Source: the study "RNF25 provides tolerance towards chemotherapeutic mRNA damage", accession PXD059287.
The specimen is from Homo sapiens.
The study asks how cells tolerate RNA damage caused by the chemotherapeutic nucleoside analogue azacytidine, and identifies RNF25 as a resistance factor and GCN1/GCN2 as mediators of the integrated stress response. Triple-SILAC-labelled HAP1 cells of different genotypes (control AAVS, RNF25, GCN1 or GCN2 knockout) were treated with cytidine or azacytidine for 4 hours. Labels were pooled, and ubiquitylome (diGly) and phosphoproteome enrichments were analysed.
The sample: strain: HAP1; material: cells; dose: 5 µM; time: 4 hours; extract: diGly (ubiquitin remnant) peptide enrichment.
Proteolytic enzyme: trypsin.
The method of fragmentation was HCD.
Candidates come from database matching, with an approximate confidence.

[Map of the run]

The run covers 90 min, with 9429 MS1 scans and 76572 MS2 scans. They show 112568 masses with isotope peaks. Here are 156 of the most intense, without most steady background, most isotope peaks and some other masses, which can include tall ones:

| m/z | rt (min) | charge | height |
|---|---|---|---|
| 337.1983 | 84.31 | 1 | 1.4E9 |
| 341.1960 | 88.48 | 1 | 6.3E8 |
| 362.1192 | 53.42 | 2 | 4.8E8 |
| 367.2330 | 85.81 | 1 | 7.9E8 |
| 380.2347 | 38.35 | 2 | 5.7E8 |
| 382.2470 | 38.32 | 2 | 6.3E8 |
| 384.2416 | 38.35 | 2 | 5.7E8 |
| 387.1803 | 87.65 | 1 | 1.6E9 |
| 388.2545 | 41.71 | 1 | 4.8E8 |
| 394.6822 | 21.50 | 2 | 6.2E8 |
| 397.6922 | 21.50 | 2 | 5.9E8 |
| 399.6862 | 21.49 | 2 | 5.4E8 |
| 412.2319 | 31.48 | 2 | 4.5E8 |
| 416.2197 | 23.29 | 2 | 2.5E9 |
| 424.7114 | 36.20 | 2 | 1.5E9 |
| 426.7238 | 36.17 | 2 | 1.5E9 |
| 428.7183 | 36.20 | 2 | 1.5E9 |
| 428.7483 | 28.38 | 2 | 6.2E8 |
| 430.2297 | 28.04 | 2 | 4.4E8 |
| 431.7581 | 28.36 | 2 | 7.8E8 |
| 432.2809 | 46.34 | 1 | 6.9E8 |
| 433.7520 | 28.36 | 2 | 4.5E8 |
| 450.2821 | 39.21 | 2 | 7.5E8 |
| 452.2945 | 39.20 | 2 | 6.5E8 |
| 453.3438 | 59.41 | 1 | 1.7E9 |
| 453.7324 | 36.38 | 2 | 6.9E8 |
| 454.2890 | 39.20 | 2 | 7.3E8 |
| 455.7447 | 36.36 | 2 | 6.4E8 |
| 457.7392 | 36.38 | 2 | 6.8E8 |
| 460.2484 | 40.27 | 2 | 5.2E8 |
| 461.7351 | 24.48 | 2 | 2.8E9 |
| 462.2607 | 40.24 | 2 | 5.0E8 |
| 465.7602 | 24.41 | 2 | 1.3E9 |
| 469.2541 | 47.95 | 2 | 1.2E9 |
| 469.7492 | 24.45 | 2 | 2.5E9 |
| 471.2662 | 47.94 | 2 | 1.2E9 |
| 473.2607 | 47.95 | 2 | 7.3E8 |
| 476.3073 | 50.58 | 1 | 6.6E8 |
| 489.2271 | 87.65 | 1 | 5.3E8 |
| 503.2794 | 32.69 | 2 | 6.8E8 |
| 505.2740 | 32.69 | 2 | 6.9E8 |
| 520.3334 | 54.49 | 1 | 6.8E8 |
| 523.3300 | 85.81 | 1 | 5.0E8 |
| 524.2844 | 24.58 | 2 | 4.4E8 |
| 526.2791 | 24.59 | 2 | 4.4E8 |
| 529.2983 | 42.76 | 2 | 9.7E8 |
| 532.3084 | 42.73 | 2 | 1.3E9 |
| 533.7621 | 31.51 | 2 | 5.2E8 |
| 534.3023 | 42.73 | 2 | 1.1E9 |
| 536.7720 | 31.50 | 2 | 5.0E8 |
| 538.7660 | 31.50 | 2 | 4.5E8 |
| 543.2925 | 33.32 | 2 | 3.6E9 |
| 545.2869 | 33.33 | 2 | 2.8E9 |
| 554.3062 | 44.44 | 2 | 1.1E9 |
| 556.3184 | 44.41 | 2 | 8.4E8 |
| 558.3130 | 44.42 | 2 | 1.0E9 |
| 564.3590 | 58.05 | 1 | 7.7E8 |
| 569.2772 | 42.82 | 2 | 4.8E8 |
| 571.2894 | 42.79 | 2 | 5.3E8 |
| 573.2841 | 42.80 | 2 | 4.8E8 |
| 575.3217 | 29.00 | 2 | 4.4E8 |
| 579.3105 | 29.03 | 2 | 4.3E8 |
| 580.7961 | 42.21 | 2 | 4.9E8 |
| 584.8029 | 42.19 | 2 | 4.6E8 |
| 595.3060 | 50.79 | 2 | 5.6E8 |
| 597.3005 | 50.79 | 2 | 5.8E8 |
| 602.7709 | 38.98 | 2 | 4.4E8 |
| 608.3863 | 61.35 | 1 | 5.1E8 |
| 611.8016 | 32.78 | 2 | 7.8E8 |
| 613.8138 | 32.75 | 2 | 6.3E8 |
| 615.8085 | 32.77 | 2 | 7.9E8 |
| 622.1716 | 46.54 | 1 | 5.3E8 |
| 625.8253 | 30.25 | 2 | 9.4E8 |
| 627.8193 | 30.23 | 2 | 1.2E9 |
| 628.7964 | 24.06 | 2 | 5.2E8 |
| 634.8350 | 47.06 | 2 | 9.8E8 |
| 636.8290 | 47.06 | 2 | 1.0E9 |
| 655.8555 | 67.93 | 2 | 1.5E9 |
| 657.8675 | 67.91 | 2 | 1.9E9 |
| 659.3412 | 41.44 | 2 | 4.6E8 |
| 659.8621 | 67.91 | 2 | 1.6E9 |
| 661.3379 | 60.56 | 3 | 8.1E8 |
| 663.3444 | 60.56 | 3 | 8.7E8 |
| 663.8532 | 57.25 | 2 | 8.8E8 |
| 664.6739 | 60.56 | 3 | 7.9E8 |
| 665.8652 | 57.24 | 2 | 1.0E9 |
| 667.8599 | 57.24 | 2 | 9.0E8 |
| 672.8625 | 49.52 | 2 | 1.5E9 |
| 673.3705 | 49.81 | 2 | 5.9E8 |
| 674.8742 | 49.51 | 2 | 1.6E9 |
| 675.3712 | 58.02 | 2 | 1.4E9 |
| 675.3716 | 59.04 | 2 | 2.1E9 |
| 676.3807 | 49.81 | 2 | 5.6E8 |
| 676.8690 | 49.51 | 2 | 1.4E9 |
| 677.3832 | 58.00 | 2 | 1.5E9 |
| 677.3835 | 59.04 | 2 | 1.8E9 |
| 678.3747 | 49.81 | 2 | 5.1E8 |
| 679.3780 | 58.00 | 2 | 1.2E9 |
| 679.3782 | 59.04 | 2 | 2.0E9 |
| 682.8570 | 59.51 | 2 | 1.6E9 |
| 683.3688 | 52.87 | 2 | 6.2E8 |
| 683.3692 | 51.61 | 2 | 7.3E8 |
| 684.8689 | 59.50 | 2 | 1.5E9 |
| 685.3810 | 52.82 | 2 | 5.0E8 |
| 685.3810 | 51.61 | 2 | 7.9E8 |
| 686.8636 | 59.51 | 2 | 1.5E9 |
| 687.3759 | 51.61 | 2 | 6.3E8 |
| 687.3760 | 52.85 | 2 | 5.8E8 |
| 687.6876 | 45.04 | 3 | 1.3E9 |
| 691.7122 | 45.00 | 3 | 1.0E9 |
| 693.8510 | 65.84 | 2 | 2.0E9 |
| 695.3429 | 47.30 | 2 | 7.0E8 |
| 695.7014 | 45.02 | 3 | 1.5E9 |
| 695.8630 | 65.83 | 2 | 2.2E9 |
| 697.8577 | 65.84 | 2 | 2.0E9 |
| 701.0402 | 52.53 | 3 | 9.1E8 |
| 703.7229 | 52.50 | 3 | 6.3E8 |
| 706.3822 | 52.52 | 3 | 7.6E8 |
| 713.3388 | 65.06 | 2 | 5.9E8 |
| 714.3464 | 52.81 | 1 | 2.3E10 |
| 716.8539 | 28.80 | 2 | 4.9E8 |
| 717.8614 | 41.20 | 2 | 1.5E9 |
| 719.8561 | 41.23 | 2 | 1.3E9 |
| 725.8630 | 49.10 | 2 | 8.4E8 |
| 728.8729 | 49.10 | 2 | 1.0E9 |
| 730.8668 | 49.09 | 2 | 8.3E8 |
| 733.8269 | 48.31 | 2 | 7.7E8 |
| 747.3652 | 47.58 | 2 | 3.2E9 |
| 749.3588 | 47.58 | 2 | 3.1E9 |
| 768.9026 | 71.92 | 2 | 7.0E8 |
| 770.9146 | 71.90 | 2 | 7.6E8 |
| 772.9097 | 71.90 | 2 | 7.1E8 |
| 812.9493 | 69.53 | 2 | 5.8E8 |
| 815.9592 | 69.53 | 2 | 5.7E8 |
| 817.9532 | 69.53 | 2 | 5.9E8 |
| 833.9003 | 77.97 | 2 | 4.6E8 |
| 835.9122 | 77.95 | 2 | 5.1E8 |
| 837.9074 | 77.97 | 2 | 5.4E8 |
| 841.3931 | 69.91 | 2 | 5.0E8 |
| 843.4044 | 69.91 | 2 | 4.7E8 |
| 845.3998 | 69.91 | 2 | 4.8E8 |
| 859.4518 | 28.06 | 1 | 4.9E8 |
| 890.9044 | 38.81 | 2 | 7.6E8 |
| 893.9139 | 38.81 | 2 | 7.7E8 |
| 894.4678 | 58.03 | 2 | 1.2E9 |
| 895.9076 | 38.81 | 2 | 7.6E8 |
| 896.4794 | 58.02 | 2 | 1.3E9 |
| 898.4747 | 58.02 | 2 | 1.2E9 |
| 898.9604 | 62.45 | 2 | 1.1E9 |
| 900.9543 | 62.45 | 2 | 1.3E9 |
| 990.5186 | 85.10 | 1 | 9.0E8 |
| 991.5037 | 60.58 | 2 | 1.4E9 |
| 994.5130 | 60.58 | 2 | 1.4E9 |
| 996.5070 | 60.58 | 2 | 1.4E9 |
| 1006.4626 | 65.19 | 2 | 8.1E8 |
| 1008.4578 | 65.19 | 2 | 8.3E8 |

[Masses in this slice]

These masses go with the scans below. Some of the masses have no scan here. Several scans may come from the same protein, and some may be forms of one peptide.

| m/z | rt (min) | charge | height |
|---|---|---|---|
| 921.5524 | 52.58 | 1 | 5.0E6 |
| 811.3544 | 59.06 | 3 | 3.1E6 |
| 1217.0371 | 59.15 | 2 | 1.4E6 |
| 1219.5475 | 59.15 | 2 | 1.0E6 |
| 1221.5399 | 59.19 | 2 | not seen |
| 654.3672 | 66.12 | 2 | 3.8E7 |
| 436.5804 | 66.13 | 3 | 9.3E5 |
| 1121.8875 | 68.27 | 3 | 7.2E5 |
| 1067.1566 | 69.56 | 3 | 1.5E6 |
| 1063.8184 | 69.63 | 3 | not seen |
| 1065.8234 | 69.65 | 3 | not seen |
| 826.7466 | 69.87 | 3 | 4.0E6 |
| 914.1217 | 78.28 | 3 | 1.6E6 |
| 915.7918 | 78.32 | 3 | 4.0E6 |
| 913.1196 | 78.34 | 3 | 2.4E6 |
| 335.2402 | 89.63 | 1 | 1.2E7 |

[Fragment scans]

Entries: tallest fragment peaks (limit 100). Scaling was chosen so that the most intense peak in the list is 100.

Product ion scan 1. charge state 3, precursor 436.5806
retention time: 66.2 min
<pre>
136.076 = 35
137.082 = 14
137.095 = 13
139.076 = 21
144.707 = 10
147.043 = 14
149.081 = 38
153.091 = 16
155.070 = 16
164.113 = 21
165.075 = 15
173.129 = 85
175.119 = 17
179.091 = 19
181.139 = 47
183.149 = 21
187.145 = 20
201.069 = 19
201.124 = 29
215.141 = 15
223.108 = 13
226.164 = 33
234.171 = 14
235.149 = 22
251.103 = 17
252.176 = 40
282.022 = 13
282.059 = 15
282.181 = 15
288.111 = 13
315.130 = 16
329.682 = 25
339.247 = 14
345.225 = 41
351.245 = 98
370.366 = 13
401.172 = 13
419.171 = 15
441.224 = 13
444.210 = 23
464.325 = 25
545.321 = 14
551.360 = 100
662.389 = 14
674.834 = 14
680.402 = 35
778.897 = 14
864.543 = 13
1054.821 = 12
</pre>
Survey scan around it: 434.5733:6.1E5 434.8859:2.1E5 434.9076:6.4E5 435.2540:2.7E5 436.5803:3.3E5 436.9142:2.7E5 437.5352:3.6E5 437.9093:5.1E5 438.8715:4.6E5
Annotated peaks: y5 551.360, y3 351.245, a2 173.129, y1 181.139, y2 252.176, y6 680.402, b2 201.124, y4 464.325, b4 444.210, y2-NH3 235.149, y1-NH3 164.113, internal QDA 315.130, y6-H2O 662.389
Ranking:
1) TVQDALESLVAR[+6.0201] (99%)

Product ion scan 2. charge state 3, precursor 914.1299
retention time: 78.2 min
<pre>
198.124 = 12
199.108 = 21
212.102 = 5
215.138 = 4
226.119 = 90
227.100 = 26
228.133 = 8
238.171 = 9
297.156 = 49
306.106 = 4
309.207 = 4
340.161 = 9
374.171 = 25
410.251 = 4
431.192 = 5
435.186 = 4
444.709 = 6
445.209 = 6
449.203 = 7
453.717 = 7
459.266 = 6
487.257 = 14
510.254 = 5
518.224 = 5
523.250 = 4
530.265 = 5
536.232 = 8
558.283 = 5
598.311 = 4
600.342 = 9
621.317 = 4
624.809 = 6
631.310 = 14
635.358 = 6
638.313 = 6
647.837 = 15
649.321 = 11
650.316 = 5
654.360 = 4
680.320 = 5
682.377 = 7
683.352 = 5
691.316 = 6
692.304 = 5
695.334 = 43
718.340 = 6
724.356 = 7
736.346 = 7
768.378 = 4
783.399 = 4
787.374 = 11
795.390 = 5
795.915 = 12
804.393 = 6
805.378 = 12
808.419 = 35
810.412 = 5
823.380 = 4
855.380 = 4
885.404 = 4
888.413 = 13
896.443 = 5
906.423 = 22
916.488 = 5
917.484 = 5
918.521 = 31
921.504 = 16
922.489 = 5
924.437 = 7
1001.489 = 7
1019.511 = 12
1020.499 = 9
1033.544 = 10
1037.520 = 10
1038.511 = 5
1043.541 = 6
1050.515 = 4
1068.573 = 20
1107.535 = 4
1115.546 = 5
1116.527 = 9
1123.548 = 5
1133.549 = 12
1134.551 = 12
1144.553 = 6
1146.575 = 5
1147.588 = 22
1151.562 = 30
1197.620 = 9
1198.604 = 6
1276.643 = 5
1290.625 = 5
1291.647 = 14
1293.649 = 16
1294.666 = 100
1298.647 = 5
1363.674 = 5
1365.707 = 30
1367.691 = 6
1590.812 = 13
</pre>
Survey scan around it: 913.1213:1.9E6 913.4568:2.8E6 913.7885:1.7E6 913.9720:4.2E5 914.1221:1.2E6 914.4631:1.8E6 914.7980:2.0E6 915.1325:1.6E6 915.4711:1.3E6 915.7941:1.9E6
Annotated peaks: internal PQA 297.156, b11 1151.562, internal PEF 374.171, b9-H2O 906.423, b2 199.108, internal PEFI 487.257, b6-H2O 631.310, b8-H2O 805.378, b11-NH3 1134.551, b11-H2O 1133.549, b10-H2O 1019.511, y7-NH3 787.374, b6 649.321, b10 1037.520, internal NPQ 340.161, internal PEFIL 600.342, b5 536.232, b7 736.346, b9 924.437, y18 2+ 1001.489, b4 449.203, y6 691.316, internal APEF 445.209, y7 804.393, b7-H2O 718.340, y8 917.484, y11 1290.625, a9 896.443, b4-H2O 431.192, b5-H2O 518.224, a8 795.390, internal PQAPE 523.250, internal PSYS 435.186, b8 823.380
Ranking:
1) TPSYSISSTLNPQAPEFILGC[+125.0477]TASK isolated at M+3 (90%)

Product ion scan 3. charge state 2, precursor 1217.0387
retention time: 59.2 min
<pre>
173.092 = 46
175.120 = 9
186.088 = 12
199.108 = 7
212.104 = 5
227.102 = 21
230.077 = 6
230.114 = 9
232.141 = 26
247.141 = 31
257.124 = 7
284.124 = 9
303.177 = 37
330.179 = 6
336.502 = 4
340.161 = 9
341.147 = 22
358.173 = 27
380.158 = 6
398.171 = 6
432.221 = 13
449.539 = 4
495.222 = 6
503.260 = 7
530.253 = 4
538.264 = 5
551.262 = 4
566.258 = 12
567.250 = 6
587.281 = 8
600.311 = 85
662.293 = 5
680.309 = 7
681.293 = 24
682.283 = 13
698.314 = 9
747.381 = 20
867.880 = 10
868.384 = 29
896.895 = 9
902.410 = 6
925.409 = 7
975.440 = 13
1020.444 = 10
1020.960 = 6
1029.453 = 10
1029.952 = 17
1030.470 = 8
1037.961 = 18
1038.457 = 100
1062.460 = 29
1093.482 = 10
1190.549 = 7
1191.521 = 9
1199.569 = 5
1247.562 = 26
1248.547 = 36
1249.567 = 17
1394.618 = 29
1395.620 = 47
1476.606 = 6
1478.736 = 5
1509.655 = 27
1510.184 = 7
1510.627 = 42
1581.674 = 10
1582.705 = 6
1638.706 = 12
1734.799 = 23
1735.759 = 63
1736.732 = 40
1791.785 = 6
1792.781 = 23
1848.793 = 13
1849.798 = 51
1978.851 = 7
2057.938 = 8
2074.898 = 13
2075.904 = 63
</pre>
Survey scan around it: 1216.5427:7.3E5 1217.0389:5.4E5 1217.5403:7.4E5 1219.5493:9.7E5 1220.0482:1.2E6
Annotated peaks: b12 1038.457, y6 600.311, y20 2075.904, y16 1735.759, y18 1849.798, y12 1395.620, b2 173.092, y13 1510.627, y3 303.177, y11 1248.547, y16 2+ 868.384, y9 1062.460, b4 358.173, y2 232.141, b8-NH3 681.293, y17 1792.781, b4-NH3 341.147, internal PE 227.102, y7 747.381, y20-NH3 2+ 1029.952, y4 432.221, y8 975.440, b6-H2O 566.258, internal GQ 186.088, y15 1638.706, y21-H2O 2+ 1093.482, y14 1581.674, y20-H2O 2+ 1029.453, b12-H2O 1020.444, y17 2+ 896.895, b8 698.314, internal PEG 284.124, b3 230.114, y10 1191.521, b4-H2O 340.161, y1 175.120, internal PE-CO 199.108, y19 1978.851, y18 2+ 925.409, internal AGQ 257.124, y5 503.260, b8-H2O 680.309, internal PEGGPG 495.222, b6-NH3 567.250, a4 330.179, b3-H2O 212.104
Ranking:
1) TAGQPEGGPGADFGQ[+0.9840]SC[+125.0477]FPAEAGR (85%)
2) something unlisted (15%)

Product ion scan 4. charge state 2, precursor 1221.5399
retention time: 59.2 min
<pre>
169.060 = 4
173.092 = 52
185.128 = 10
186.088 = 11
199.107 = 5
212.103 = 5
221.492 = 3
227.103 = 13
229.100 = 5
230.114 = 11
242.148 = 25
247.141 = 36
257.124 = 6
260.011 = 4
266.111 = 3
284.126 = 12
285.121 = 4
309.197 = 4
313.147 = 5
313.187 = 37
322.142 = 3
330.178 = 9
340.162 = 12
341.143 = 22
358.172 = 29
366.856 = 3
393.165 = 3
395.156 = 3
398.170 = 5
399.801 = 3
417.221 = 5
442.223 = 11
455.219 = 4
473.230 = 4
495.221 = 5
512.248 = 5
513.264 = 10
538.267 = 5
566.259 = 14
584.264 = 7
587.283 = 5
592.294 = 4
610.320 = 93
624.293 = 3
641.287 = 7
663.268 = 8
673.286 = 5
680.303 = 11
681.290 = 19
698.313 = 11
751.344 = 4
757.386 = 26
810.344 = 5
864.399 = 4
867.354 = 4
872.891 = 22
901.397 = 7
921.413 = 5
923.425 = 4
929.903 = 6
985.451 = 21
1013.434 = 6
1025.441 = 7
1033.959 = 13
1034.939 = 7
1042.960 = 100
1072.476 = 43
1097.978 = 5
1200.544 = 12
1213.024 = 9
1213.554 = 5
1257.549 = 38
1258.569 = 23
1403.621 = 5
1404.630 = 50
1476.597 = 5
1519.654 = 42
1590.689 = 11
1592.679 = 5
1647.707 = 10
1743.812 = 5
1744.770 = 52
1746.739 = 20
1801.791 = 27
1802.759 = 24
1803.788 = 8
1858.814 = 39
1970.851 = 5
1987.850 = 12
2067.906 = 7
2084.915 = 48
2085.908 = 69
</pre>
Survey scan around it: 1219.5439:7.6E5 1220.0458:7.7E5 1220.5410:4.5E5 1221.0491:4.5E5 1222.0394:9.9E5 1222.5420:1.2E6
Against scan 3, the neutral mass is about 9.00 Da heavier. Shared peaks include scan 3's b2, b3, b4 and b8. Moved by the same mass: scan 3's y10 to 1200.544, y11 to 1257.549, y12 to 1404.630, y13 to 1519.654, y14 to 1590.689.
Annotated peaks: y20 2+ 1042.960, y6 610.320, y20 iso1 2085.908, b2 173.092, y16 1744.770, y12 1404.630, y20 2084.915, y9 1072.476, y13 1519.654, y18 1858.814, y11 1257.549, y3 313.187, b4 358.172, y17 1801.791, y7 757.386, y2 242.148, b4-NH3 341.143, y16 2+ 872.891, y8 985.451, b8-NH3 681.290, b6-H2O 566.259, y20-H2O 2+ 1033.959, internal PE 227.103, internal PEG 284.126, y10 1200.544, b4-H2O 340.162, y19 1987.850, b8 698.313, b3 230.114, y14 1590.689, y4 442.223, internal GQ 186.088, b8-H2O 680.303, y1 185.128, y5 513.264, y15 1647.707, p-NH3 2+ 1213.024, a4 330.178, b6 584.264, y17 2+ 901.397, b7 641.287, y20-NH3 2067.906, internal AGQ 257.124, y18 2+ 929.903, y21-H2O 2+ 1097.978, b3-H2O 212.103, y19-NH3 1970.851, internal PE-CO 199.107, internal PEGGPG 495.221, b11 923.425, b5 455.219
Ranking:
1) TAGQPEGGPGADFGQSC[+125.0477]FPAEAGR[+10.0083] (90%)

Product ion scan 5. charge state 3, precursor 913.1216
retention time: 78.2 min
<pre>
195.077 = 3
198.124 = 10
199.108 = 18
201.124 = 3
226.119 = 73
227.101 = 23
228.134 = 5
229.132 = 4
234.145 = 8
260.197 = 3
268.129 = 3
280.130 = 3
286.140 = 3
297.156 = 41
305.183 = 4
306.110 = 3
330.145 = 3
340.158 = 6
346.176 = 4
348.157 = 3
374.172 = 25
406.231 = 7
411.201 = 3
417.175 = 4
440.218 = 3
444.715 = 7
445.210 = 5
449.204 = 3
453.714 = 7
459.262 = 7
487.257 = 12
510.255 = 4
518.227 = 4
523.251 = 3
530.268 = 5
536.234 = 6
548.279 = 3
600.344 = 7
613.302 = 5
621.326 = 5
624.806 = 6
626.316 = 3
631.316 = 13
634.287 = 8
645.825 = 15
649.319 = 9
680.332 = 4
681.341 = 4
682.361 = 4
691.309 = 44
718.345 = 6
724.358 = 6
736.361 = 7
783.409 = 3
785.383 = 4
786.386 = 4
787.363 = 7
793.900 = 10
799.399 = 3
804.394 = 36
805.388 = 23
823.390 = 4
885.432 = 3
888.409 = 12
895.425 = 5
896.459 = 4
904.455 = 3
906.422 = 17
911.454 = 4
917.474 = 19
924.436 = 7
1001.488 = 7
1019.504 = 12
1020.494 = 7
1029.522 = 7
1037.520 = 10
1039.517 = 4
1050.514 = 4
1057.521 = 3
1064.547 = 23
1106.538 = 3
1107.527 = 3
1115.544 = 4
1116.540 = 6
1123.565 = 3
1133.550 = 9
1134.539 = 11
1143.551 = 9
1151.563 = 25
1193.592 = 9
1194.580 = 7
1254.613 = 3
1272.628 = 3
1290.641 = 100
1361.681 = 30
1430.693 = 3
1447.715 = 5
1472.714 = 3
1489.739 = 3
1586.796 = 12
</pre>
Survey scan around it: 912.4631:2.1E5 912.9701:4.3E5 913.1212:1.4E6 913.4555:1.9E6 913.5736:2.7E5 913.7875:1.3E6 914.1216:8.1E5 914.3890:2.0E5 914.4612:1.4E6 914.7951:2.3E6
Annotated peaks: y11 1290.641, internal PQ 226.119, y6 691.309, internal PQA 297.156, y7 804.394, y12 1361.681, b11 1151.563, internal PEF 374.172, y9 1064.547, internal PE 227.101, y8 917.474, b2 199.108, b9-H2O 906.422, y11 2+ 645.825, b6-H2O 631.316, b10-H2O 1019.504, y14 1586.796, internal PEFI 487.257, b11-NH3 1134.539, y14 2+ 793.900, internal PQ-CO 198.124, b10 1037.520, y10 1193.592, b11-H2O 1133.550, b6 649.319, y5 634.287, y2 234.145, internal PEFIL 600.344, b9 924.436, y7-NH3 787.363, y4 406.231, b7 736.361, b5 536.234, b7-H2O 718.345, internal LN 228.134, b14 1447.715, internal APEF 445.210, a6 621.326, y12 2+ 681.341, y3 305.183, b5-H2O 518.227, b8 823.390, y7-H2O 786.386, y14-NH3 2+ 785.383, y11-H2O 1272.628, internal NPQA 411.201, y13-NH3 1472.714, b3 286.140, internal SI 201.124, b14-NH3 1430.693, b3-H2O 268.129, a11 1123.565, y13 1489.739, internal PQAPE 523.251, b4 449.204, internal PSY 348.157, internal PSY-H2O 330.145
Ranking:
1) TPSYSISSTLNPQAPEFILGC[+125.0477]TASK (90%)

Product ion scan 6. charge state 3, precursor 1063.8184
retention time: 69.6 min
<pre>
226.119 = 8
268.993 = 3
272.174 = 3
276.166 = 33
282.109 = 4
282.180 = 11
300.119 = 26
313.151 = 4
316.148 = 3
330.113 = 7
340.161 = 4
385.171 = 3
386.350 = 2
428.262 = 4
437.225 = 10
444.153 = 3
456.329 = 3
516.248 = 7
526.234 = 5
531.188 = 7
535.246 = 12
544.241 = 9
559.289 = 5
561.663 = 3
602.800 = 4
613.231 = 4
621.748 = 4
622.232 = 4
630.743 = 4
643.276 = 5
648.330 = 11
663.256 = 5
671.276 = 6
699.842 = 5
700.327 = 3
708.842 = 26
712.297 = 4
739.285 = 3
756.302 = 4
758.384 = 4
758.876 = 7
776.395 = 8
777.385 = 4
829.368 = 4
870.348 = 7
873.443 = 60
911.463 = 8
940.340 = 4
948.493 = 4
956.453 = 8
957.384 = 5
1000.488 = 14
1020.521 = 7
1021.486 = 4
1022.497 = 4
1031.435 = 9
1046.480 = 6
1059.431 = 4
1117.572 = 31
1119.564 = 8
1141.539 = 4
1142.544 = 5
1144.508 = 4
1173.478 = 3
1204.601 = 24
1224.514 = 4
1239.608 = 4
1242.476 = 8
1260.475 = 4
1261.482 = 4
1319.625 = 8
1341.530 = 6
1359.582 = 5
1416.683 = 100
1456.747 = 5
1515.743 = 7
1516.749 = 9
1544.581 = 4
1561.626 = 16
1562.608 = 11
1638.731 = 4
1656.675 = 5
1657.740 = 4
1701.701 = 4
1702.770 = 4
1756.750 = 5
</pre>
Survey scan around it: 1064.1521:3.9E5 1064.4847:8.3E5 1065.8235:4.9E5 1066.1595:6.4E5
Annotated peaks: y14 1416.683, y9 873.443, y2 276.166, y11 1117.572, internal PDS 300.119, y14 2+ 708.842, y12 1204.601, b14 1561.626, y20-NH3 2+ 1000.488, y5 535.246, y6 648.330, y9 2+ 437.225, internal PDSPF 544.241, y15 iso1 1516.749, internal PQ 226.119, b11-H2O 1242.476, y13 1319.625, y8 776.395, b2 330.113, b7 870.348, b4 531.188, y15 1515.743, y10 1020.521, b12-H2O 1341.530, b16-NH3 1756.750, y14-H2O 2+ 699.842, b15-H2O 1656.675, b8 957.384, y11 2+ 559.289, y12 2+ 602.800, internal SPQ 313.151, b14-NH3 1544.581, b11 iso1 1261.482, b6 756.302, b11 1260.475, b8-NH3 940.340, y15 2+ 758.384, internal PDS-H2O 282.109, internal PQN 340.161, y14-NH3 2+ 700.327, b6-NH3 739.285, b3 444.153
Ranking:
1) TC[+125.0477]NSPQNSTDSVSDIVPDSPFPGALGSDTR (90%)

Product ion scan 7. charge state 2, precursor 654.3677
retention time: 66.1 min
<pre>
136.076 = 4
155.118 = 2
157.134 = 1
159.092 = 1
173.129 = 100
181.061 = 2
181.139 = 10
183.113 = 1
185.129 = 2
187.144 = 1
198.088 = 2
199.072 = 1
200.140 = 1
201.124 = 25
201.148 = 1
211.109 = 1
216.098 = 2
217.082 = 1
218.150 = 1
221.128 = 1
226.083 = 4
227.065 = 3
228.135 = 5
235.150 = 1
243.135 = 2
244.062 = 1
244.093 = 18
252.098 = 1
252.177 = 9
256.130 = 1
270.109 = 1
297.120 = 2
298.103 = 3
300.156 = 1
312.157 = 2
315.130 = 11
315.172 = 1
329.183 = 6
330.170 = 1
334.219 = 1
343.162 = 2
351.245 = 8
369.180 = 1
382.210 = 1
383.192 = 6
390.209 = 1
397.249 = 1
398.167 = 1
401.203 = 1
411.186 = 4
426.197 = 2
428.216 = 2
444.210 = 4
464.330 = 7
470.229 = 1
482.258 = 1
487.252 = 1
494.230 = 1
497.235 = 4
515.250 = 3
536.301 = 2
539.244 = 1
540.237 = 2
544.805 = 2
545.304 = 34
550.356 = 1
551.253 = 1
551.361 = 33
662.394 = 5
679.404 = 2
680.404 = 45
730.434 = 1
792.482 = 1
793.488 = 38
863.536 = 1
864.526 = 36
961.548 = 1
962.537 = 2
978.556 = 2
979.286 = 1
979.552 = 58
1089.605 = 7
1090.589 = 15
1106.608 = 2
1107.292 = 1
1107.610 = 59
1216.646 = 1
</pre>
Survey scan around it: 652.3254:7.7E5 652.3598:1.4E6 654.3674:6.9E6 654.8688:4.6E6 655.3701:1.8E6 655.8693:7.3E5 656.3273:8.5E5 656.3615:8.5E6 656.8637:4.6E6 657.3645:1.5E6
Same neutral mass as scan 1, at another charge and at about the same time. The peaks in common include that scan's b2, b4, y1, y2, y3, y4, y5 and y6.
Annotated peaks: a2 173.129, y10 1107.610, y9 979.552, y6 680.404, y7 793.488, y8 864.526, y10-H2O 2+ 545.304, y5 551.361, b2 201.124, internal QD 244.093, y10-NH3 1090.589, internal QDA 315.130, y1 181.139, y2 252.177, y3 351.245, y10-H2O 1089.605, y4 464.330, b3 329.183, internal VQ 228.135, y6-H2O 662.394, b4 444.210, b5-H2O 497.235, b5 515.250, internal LE 243.135, internal AL 185.129, internal QD-CO 216.098, internal VQD 343.162, b4-H2O 426.197, b3-NH3 312.157, internal QDAL 428.216, internal VQ-CO 200.140, internal ES-H2O 199.072, y2-NH3 235.150, y7 2+ 397.249, b2-H2O 183.113, y3-NH3 334.219, y9-H2O 961.548, internal ALES 401.203, internal AL-CO 157.134, internal DAL 300.156, a5 487.252, internal ES 217.082
Ranking:
1) TVQDALESLVAR[+6.0201] (99%)

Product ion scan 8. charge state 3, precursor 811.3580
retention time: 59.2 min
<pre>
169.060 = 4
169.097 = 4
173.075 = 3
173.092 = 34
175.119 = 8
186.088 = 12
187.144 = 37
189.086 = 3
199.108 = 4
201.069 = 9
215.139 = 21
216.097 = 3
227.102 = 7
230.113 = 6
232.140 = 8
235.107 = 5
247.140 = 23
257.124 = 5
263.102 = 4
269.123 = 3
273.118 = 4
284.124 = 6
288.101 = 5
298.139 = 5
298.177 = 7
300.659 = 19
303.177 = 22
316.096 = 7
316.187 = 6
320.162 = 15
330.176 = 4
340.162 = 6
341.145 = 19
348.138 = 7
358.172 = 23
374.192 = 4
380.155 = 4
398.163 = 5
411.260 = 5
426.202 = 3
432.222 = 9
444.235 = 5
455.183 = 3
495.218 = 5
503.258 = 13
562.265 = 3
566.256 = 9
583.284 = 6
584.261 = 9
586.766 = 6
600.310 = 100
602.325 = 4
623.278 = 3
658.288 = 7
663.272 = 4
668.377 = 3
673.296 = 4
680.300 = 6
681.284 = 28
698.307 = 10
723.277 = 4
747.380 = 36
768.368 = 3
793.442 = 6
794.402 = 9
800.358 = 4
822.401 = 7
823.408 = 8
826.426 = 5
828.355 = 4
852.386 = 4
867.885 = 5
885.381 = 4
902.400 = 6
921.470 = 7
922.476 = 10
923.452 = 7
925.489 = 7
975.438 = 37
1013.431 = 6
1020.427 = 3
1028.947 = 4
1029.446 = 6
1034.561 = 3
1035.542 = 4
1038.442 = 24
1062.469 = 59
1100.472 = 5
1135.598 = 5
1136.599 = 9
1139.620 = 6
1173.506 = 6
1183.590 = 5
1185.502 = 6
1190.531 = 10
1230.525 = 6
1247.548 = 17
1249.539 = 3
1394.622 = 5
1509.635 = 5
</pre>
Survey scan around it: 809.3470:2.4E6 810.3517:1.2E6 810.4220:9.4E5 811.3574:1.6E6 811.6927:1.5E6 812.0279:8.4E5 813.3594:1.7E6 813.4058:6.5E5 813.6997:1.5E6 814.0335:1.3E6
Relative to scan 3, this peptide measures about 1.01 Da lighter. Recurring here: that scan's y2, y3, y4, y5, y6, y7, y8 and y9. Shifted by that mass, divided by the ion's charge: that scan's y10 to 1190.531, y11 to 1247.548, y12 to 1394.622, y13 to 1509.635, y16 2+ to 867.885.
Annotated peaks: y6 600.310, y9 1062.469, y8 975.438, y7 747.380, b2 173.092, b8-NH3 681.284, b12 1038.442, b4 358.172, y3 303.177, b4-NH3 341.145, y6 2+ 300.659, y11 1247.548, y5 503.258, internal GQ 186.088, y10 1190.531, b8 698.307, b6 584.261, b6-H2O 566.256, y4 432.222, y2 232.140, y1 175.119, internal SC[+125.0477] 316.096, internal PE 227.102, y6-NH3 583.284, y10-H2O 2+ 586.766, b4-H2O 340.162, b8-H2O 680.300, b3 230.113, y11-NH3 1230.525, y20-NH3 2+ 1029.446, internal PEG 284.124, y10-NH3 1173.506, internal PAE 298.139, internal AGQ 257.124, y13 1509.635, internal SC[+125.0477]-CO 288.101, y12 1394.622, internal DF-CO 235.107, y16 2+ 867.885, internal PEGGPG 495.218, internal DF 263.102, internal PE-CO 199.108, b10 852.386, internal GQS 273.118, a4 330.176, internal PA 169.097, y20-H2O 2+ 1028.947, y7 2+ 374.192, b7-H2O 623.278, internal QS 216.097, internal PAEAG 426.202, b12-H2O 1020.427, internal GGPG 269.123
Ranking:
1) TAGQPEGGPGADFGQSC[+125.0477]FPAEAGR (90%)

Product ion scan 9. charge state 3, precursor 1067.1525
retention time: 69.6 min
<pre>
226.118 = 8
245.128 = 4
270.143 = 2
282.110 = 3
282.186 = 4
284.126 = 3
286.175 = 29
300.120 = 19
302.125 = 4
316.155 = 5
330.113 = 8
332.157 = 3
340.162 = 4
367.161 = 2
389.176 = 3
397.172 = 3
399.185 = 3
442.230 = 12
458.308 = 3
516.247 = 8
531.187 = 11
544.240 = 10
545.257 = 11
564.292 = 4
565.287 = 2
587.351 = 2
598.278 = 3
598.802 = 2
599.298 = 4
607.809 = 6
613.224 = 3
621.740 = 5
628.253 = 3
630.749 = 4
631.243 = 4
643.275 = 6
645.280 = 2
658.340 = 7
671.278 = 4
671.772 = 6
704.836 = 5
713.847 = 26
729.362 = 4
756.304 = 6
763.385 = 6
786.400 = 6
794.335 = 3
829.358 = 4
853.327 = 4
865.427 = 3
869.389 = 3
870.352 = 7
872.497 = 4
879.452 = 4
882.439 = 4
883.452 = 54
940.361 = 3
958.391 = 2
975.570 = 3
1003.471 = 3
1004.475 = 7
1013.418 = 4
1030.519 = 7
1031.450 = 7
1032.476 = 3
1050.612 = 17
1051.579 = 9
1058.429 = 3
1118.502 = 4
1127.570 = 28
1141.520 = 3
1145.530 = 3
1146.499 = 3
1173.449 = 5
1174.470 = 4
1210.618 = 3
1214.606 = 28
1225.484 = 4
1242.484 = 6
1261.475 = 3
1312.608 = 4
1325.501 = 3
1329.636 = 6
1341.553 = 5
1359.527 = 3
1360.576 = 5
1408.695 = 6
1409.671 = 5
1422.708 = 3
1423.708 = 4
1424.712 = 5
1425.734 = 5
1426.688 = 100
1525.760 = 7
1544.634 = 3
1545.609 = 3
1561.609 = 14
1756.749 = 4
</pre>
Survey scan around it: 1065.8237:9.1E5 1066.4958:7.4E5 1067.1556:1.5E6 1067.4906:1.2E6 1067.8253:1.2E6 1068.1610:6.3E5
Relative to scan 6, the neutral mass is about 10.00 Da heavier. Shared peaks include that scan's b2, b4, b6, b7 and b14. Moved by the same mass: that scan's y2 to 286.175, y5 to 545.257, y6 to 658.340, y8 to 786.400, y9 to 883.452.
Annotated peaks: y14 1426.688, y9 883.452, y2 286.175, y11 1127.570, y12 1214.606, y14 2+ 713.847, internal PDS 300.120, b14 1561.609, y9 2+ 442.230, b4 531.187, y5 545.257, internal PDSPF 544.240, internal PQ 226.118, b2 330.113, y10 1030.519, b7 870.352, y6 658.340, y15 1525.760, b11-H2O 1242.484, y13 1329.636, y15 2+ 763.385, y12 2+ 607.809, b6 756.304, y8 786.400, y14-NH3 1409.671, b10 1173.449, y14-H2O 2+ 704.836, b12-H2O 1341.553, internal PQN 340.162, y12-NH3 2+ 599.298, y11 2+ 564.292, internal PF 245.128, y13-NH3 1312.608, b16-NH3 1756.749, internal VPDS 399.185, internal PDS-H2O 282.110, b9 1058.429, internal PDSP 397.172, y12-H2O 2+ 598.802
Ranking:
1) TC[+125.0477]NSPQNSTDSVSDIVPDSPFPGALGSDTR[+10.0083] (90%)

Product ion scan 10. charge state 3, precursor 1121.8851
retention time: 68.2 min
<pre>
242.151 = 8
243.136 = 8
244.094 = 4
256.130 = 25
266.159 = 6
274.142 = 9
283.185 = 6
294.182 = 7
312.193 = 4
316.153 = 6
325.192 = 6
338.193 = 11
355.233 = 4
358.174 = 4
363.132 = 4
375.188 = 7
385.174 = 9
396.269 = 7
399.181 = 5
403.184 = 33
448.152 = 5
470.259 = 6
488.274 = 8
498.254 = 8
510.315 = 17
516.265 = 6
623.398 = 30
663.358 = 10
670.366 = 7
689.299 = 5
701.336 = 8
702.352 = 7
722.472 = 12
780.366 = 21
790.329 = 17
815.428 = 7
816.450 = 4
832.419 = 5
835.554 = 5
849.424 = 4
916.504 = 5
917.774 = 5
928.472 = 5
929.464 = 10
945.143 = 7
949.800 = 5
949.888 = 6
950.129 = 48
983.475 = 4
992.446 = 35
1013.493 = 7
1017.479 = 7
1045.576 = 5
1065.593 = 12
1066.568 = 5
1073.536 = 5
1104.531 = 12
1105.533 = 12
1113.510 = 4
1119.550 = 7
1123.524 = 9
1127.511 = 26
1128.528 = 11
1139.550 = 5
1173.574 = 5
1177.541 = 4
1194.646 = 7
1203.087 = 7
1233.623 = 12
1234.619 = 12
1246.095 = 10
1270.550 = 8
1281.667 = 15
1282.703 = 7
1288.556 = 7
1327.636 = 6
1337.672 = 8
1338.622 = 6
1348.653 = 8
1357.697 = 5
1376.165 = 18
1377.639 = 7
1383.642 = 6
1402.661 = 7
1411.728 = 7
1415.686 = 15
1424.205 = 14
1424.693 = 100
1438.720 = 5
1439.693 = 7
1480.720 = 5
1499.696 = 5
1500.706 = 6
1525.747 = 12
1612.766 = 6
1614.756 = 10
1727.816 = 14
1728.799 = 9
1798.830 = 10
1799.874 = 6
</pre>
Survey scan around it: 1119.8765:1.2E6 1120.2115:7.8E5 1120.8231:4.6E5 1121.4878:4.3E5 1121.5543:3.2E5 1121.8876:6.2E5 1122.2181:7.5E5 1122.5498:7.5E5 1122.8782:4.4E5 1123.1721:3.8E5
Annotated peaks: y8 992.446, b4 403.184, b3-H2O 256.130, y6 780.366, b26-NH3 2+ 1376.165, y25-NH3 2+ 1415.686, y25 2+ 1424.205, b23 2+ 1234.619, y9 1105.533, y10 1233.623, b4-H2O 385.174, b3 274.142, b5-H2O 498.254, y11 1348.653, a5 488.274, a4 375.188, b10 1017.479, b5 516.265, internal SVE 316.153, y18 2+ 1073.536, y26 2+ 1480.720, y20 2+ 1173.574, internal PPY 358.174
Ranking:
1) SSVELPPYSGTVLC[+125.0477]GTQAVDKLPDGQEYQR isolated at M+1 (65%)
2) SSVELPPYSGTVLC[+125.0477]GTQ[+0.9840]AVDKLPDGQEYQR (25%)

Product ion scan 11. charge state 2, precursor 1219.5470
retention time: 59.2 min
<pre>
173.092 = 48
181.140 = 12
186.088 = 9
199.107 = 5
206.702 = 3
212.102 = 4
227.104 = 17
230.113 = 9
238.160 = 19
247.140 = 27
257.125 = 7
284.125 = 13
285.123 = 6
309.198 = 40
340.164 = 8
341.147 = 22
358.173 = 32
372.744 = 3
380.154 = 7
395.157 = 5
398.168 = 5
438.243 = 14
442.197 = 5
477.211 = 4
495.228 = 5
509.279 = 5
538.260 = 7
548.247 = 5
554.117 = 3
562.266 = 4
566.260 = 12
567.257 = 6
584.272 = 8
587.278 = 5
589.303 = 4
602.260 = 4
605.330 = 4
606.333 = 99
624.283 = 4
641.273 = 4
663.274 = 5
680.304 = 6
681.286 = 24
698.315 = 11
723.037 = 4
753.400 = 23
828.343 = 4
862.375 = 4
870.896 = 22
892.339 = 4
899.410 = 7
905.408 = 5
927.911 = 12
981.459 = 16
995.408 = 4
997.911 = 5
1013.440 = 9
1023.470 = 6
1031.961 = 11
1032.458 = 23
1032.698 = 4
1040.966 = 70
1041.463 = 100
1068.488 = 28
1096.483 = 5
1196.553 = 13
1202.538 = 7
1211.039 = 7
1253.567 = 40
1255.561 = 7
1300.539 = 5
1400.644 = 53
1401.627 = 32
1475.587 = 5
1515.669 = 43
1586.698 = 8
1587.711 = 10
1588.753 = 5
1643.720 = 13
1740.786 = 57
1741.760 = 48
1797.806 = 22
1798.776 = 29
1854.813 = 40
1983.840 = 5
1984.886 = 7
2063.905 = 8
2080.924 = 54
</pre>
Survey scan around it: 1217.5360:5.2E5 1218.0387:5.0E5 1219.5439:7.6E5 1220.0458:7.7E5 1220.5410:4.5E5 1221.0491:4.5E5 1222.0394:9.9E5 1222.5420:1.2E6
Against scan 8, this peptide measures about 6.03 Da heavier. Recurring here: scan 8's b2, b3, b4, b6 and b8. Moved by the same mass: scan 8's y2 to 238.160, y3 to 309.198, y4 to 438.243, y5 to 509.279, y6 to 606.333.
Annotated peaks: y20 2+ iso1 1041.463, y6 606.333, y20 2+ 1040.966, y16 1740.786, y20 2080.924, y12 1400.644, b2 173.092, y13 1515.669, y3 309.198, y11 1253.567, y18 1854.813, b4 358.173, y9 1068.488, b8-NH3 681.286, y20-NH3 2+ 1032.458, y7 753.400, y17 1797.806, y16 2+ 870.896, b4-NH3 341.147, y2 238.160, internal PE 227.104, y8 981.459, y4 438.243, internal PEG 284.125, y10 1196.553, y15 1643.720, b6-H2O 566.260, y18 2+ 927.911, y1 181.140, y20-H2O 2+ 1031.961, b8 698.315, y14 iso1 1587.711, internal GQ 186.088, b3 230.113, y20-NH3 2063.905, b4-H2O 340.164, b6 584.272, y14 1586.698, y17 2+ 899.410, p-NH3 2+ 1211.039, internal AGQ 257.125, b8-H2O 680.304, internal PE-CO 199.107, y5 509.279, y21-NH3 2+ 1096.483, b11-H2O 905.408, y16-NH3 2+ 862.375, y6-NH3 589.303, b3-H2O 212.102
Ranking:
1) TAGQPEGGPGADFGQSC[+125.0477]FPAEAGR[+6.0201] (90%)

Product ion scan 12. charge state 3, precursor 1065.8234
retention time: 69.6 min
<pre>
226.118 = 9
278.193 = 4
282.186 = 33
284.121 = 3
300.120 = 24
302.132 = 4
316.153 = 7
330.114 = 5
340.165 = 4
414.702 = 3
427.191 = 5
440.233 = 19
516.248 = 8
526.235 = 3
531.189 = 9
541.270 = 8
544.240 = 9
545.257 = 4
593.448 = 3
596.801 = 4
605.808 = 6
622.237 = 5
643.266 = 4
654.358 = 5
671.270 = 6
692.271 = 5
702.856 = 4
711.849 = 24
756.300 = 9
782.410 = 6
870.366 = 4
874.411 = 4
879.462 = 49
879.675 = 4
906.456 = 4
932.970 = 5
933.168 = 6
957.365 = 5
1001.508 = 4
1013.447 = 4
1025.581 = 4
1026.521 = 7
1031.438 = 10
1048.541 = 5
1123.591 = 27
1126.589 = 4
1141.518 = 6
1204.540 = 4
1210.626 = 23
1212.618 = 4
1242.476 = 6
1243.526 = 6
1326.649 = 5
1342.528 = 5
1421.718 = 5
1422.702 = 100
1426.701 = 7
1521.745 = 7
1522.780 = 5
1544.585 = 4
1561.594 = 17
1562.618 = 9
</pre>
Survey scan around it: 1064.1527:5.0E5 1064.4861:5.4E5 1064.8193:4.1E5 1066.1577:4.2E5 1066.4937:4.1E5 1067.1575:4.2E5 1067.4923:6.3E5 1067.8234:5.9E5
Relative to scan 6, the neutral mass is about 6.01 Da heavier. Recurring here: scan 6's b2, b4, b6, b8 and b14. Moved by the same mass: scan 6's y2 to 282.186, y5 to 541.270, y6 to 654.358, y8 to 782.410, y9 to 879.462.
Annotated peaks: y14 1422.702, y9 879.462, y2 282.186, y11 1123.591, y14 2+ 711.849, internal PDS 300.120, y12 1210.626, y9 2+ 440.233, b14 1561.594, b6 756.300, b4 531.189, internal PQ 226.118, internal PDSPF 544.240, y5 541.270, y10 1026.521, internal SDI 316.153, y15 1521.745, b11-H2O 1242.476, y12 2+ 605.808, y8 782.410, b12-NH3 1342.528, b2 330.114, b8 957.365, y6 654.358, internal NSPQ 427.191, b14-NH3 1544.585, internal PQNSTD 643.266, y12-H2O 2+ 596.801, internal DSV 302.132, y14-H2O 2+ 702.856
Ranking:
1) TC[+125.0477]NSPQNSTDSVSDIVPDSPFPGALGSDTR[+6.0201] (90%)

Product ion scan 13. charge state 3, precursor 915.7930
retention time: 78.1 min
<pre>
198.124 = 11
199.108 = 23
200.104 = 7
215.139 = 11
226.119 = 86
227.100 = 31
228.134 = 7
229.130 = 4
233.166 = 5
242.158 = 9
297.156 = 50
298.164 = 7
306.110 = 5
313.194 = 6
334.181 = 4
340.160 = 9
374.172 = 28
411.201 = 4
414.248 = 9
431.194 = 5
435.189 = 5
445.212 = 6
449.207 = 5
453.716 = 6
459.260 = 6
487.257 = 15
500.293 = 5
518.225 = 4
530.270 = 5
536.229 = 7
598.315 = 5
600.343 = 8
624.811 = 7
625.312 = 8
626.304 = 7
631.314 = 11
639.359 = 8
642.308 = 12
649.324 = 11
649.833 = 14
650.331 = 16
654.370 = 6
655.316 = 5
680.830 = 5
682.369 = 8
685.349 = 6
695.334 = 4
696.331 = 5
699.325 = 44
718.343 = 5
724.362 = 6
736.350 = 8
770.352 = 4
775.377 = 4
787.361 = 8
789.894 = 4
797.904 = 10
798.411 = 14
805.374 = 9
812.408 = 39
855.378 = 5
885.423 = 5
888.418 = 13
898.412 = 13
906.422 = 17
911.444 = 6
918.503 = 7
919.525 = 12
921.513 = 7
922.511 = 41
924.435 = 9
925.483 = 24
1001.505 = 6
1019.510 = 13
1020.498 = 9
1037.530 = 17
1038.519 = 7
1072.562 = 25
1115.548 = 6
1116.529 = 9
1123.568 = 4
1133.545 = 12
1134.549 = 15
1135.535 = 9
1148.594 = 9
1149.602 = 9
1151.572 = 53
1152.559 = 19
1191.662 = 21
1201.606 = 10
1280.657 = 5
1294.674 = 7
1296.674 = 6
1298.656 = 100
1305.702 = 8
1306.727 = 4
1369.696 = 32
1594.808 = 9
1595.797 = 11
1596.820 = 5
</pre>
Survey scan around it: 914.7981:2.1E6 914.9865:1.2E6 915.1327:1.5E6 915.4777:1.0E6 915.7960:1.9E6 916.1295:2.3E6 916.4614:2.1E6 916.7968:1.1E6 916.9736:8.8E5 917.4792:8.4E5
Compared with scan 5, the neutral mass is about 8.01 Da heavier. Shared peaks include that scan's b2, b4, b5, b6, b7, b9, b10 and b11. Shifted by that mass: scan 5's y2 to 242.158, y3 to 313.194, y4 to 414.248, y5 to 642.308, y6 to 699.325.
Annotated peaks: y11 1298.656, internal PQ 226.119, b11 1151.572, internal PQA 297.156, y6 699.325, y7 812.408, y12 1369.696, internal PEF 374.172, y9 1072.562, y8 925.483, b2 199.108, b9-H2O 906.422, b10 1037.530, y11 2+ iso1 650.331, internal PEFI 487.257, b11-NH3 1134.549, y11 2+ 649.833, y14 2+ iso1 798.411, b10-H2O 1019.510, y5 642.308, b11-H2O 1133.545, b6 649.324, internal TL 215.139, b6-H2O 631.314, internal PQ-CO 198.124, y14 2+ 797.904, y10 1201.606, y2 242.158, y14 1594.808, b9 924.435, internal NPQ 340.160, y4 414.248, b8-H2O 805.374, b7 736.350, internal PEFIL 600.343, b5 536.229, internal LN 228.134, internal QA 200.104, y3 313.194, y12 2+ 685.349, internal APEF 445.212, y11-H2O 1280.657, b4 449.207, internal PSYS 435.189, b4-H2O 431.194, b7-H2O 718.343, b5-H2O 518.225, a11 1123.568, internal NPQA 411.201
Ranking:
1) TPSYSISSTLNPQAPEFILGC[+125.0477]TASK[+8.0142] (90%)

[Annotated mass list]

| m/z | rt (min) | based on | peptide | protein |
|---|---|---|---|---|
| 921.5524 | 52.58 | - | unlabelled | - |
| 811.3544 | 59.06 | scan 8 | TAGQPEGGPGADFGQSC[+125.0477]FPAEAGR | USP10 |
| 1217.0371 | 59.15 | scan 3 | TAGQPEGGPGADFGQ[+0.9840]SC[+125.0477]FPAEAGR | USP10 |
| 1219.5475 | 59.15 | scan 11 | TAGQPEGGPGADFGQSC[+125.0477]FPAEAGR[+6.0201] | USP10 |
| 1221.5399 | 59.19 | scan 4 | TAGQPEGGPGADFGQSC[+125.0477]FPAEAGR[+10.0083] | USP10 |
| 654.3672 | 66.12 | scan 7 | TVQDALESLVAR[+6.0201] | USP10 |
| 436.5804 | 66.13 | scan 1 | TVQDALESLVAR[+6.0201] | USP10 |
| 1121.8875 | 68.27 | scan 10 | SSVELPPYSGTVLC[+125.0477]GTQAVDKLPDGQEYQR isolated at M+1 (uncertain) | USP10 |
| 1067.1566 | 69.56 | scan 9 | TC[+125.0477]NSPQNSTDSVSDIVPDSPFPGALGSDTR[+10.0083] | USP10 |
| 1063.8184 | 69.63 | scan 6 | TC[+125.0477]NSPQNSTDSVSDIVPDSPFPGALGSDTR | USP10 |
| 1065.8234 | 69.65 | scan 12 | TC[+125.0477]NSPQNSTDSVSDIVPDSPFPGALGSDTR[+6.0201] | USP10 |
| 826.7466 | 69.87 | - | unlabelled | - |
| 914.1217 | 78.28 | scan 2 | TPSYSISSTLNPQAPEFILGC[+125.0477]TASK isolated at M+3 | USP10 |
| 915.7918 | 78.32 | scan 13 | TPSYSISSTLNPQAPEFILGC[+125.0477]TASK[+8.0142] | USP10 |
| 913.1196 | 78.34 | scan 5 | TPSYSISSTLNPQAPEFILGC[+125.0477]TASK | USP10 |
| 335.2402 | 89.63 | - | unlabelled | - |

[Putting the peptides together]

- Scans 1, 2, 3, 4, 5, 6, 7, 8, 9, 10, 11, 12 and 13: 5 peptides of Ubiquitin carboxyl-terminal hydrolase 10 (USP10, Q14694). These scans cover residues 27-56, 74-98, 208-261 and 642-653 of its 798 residues.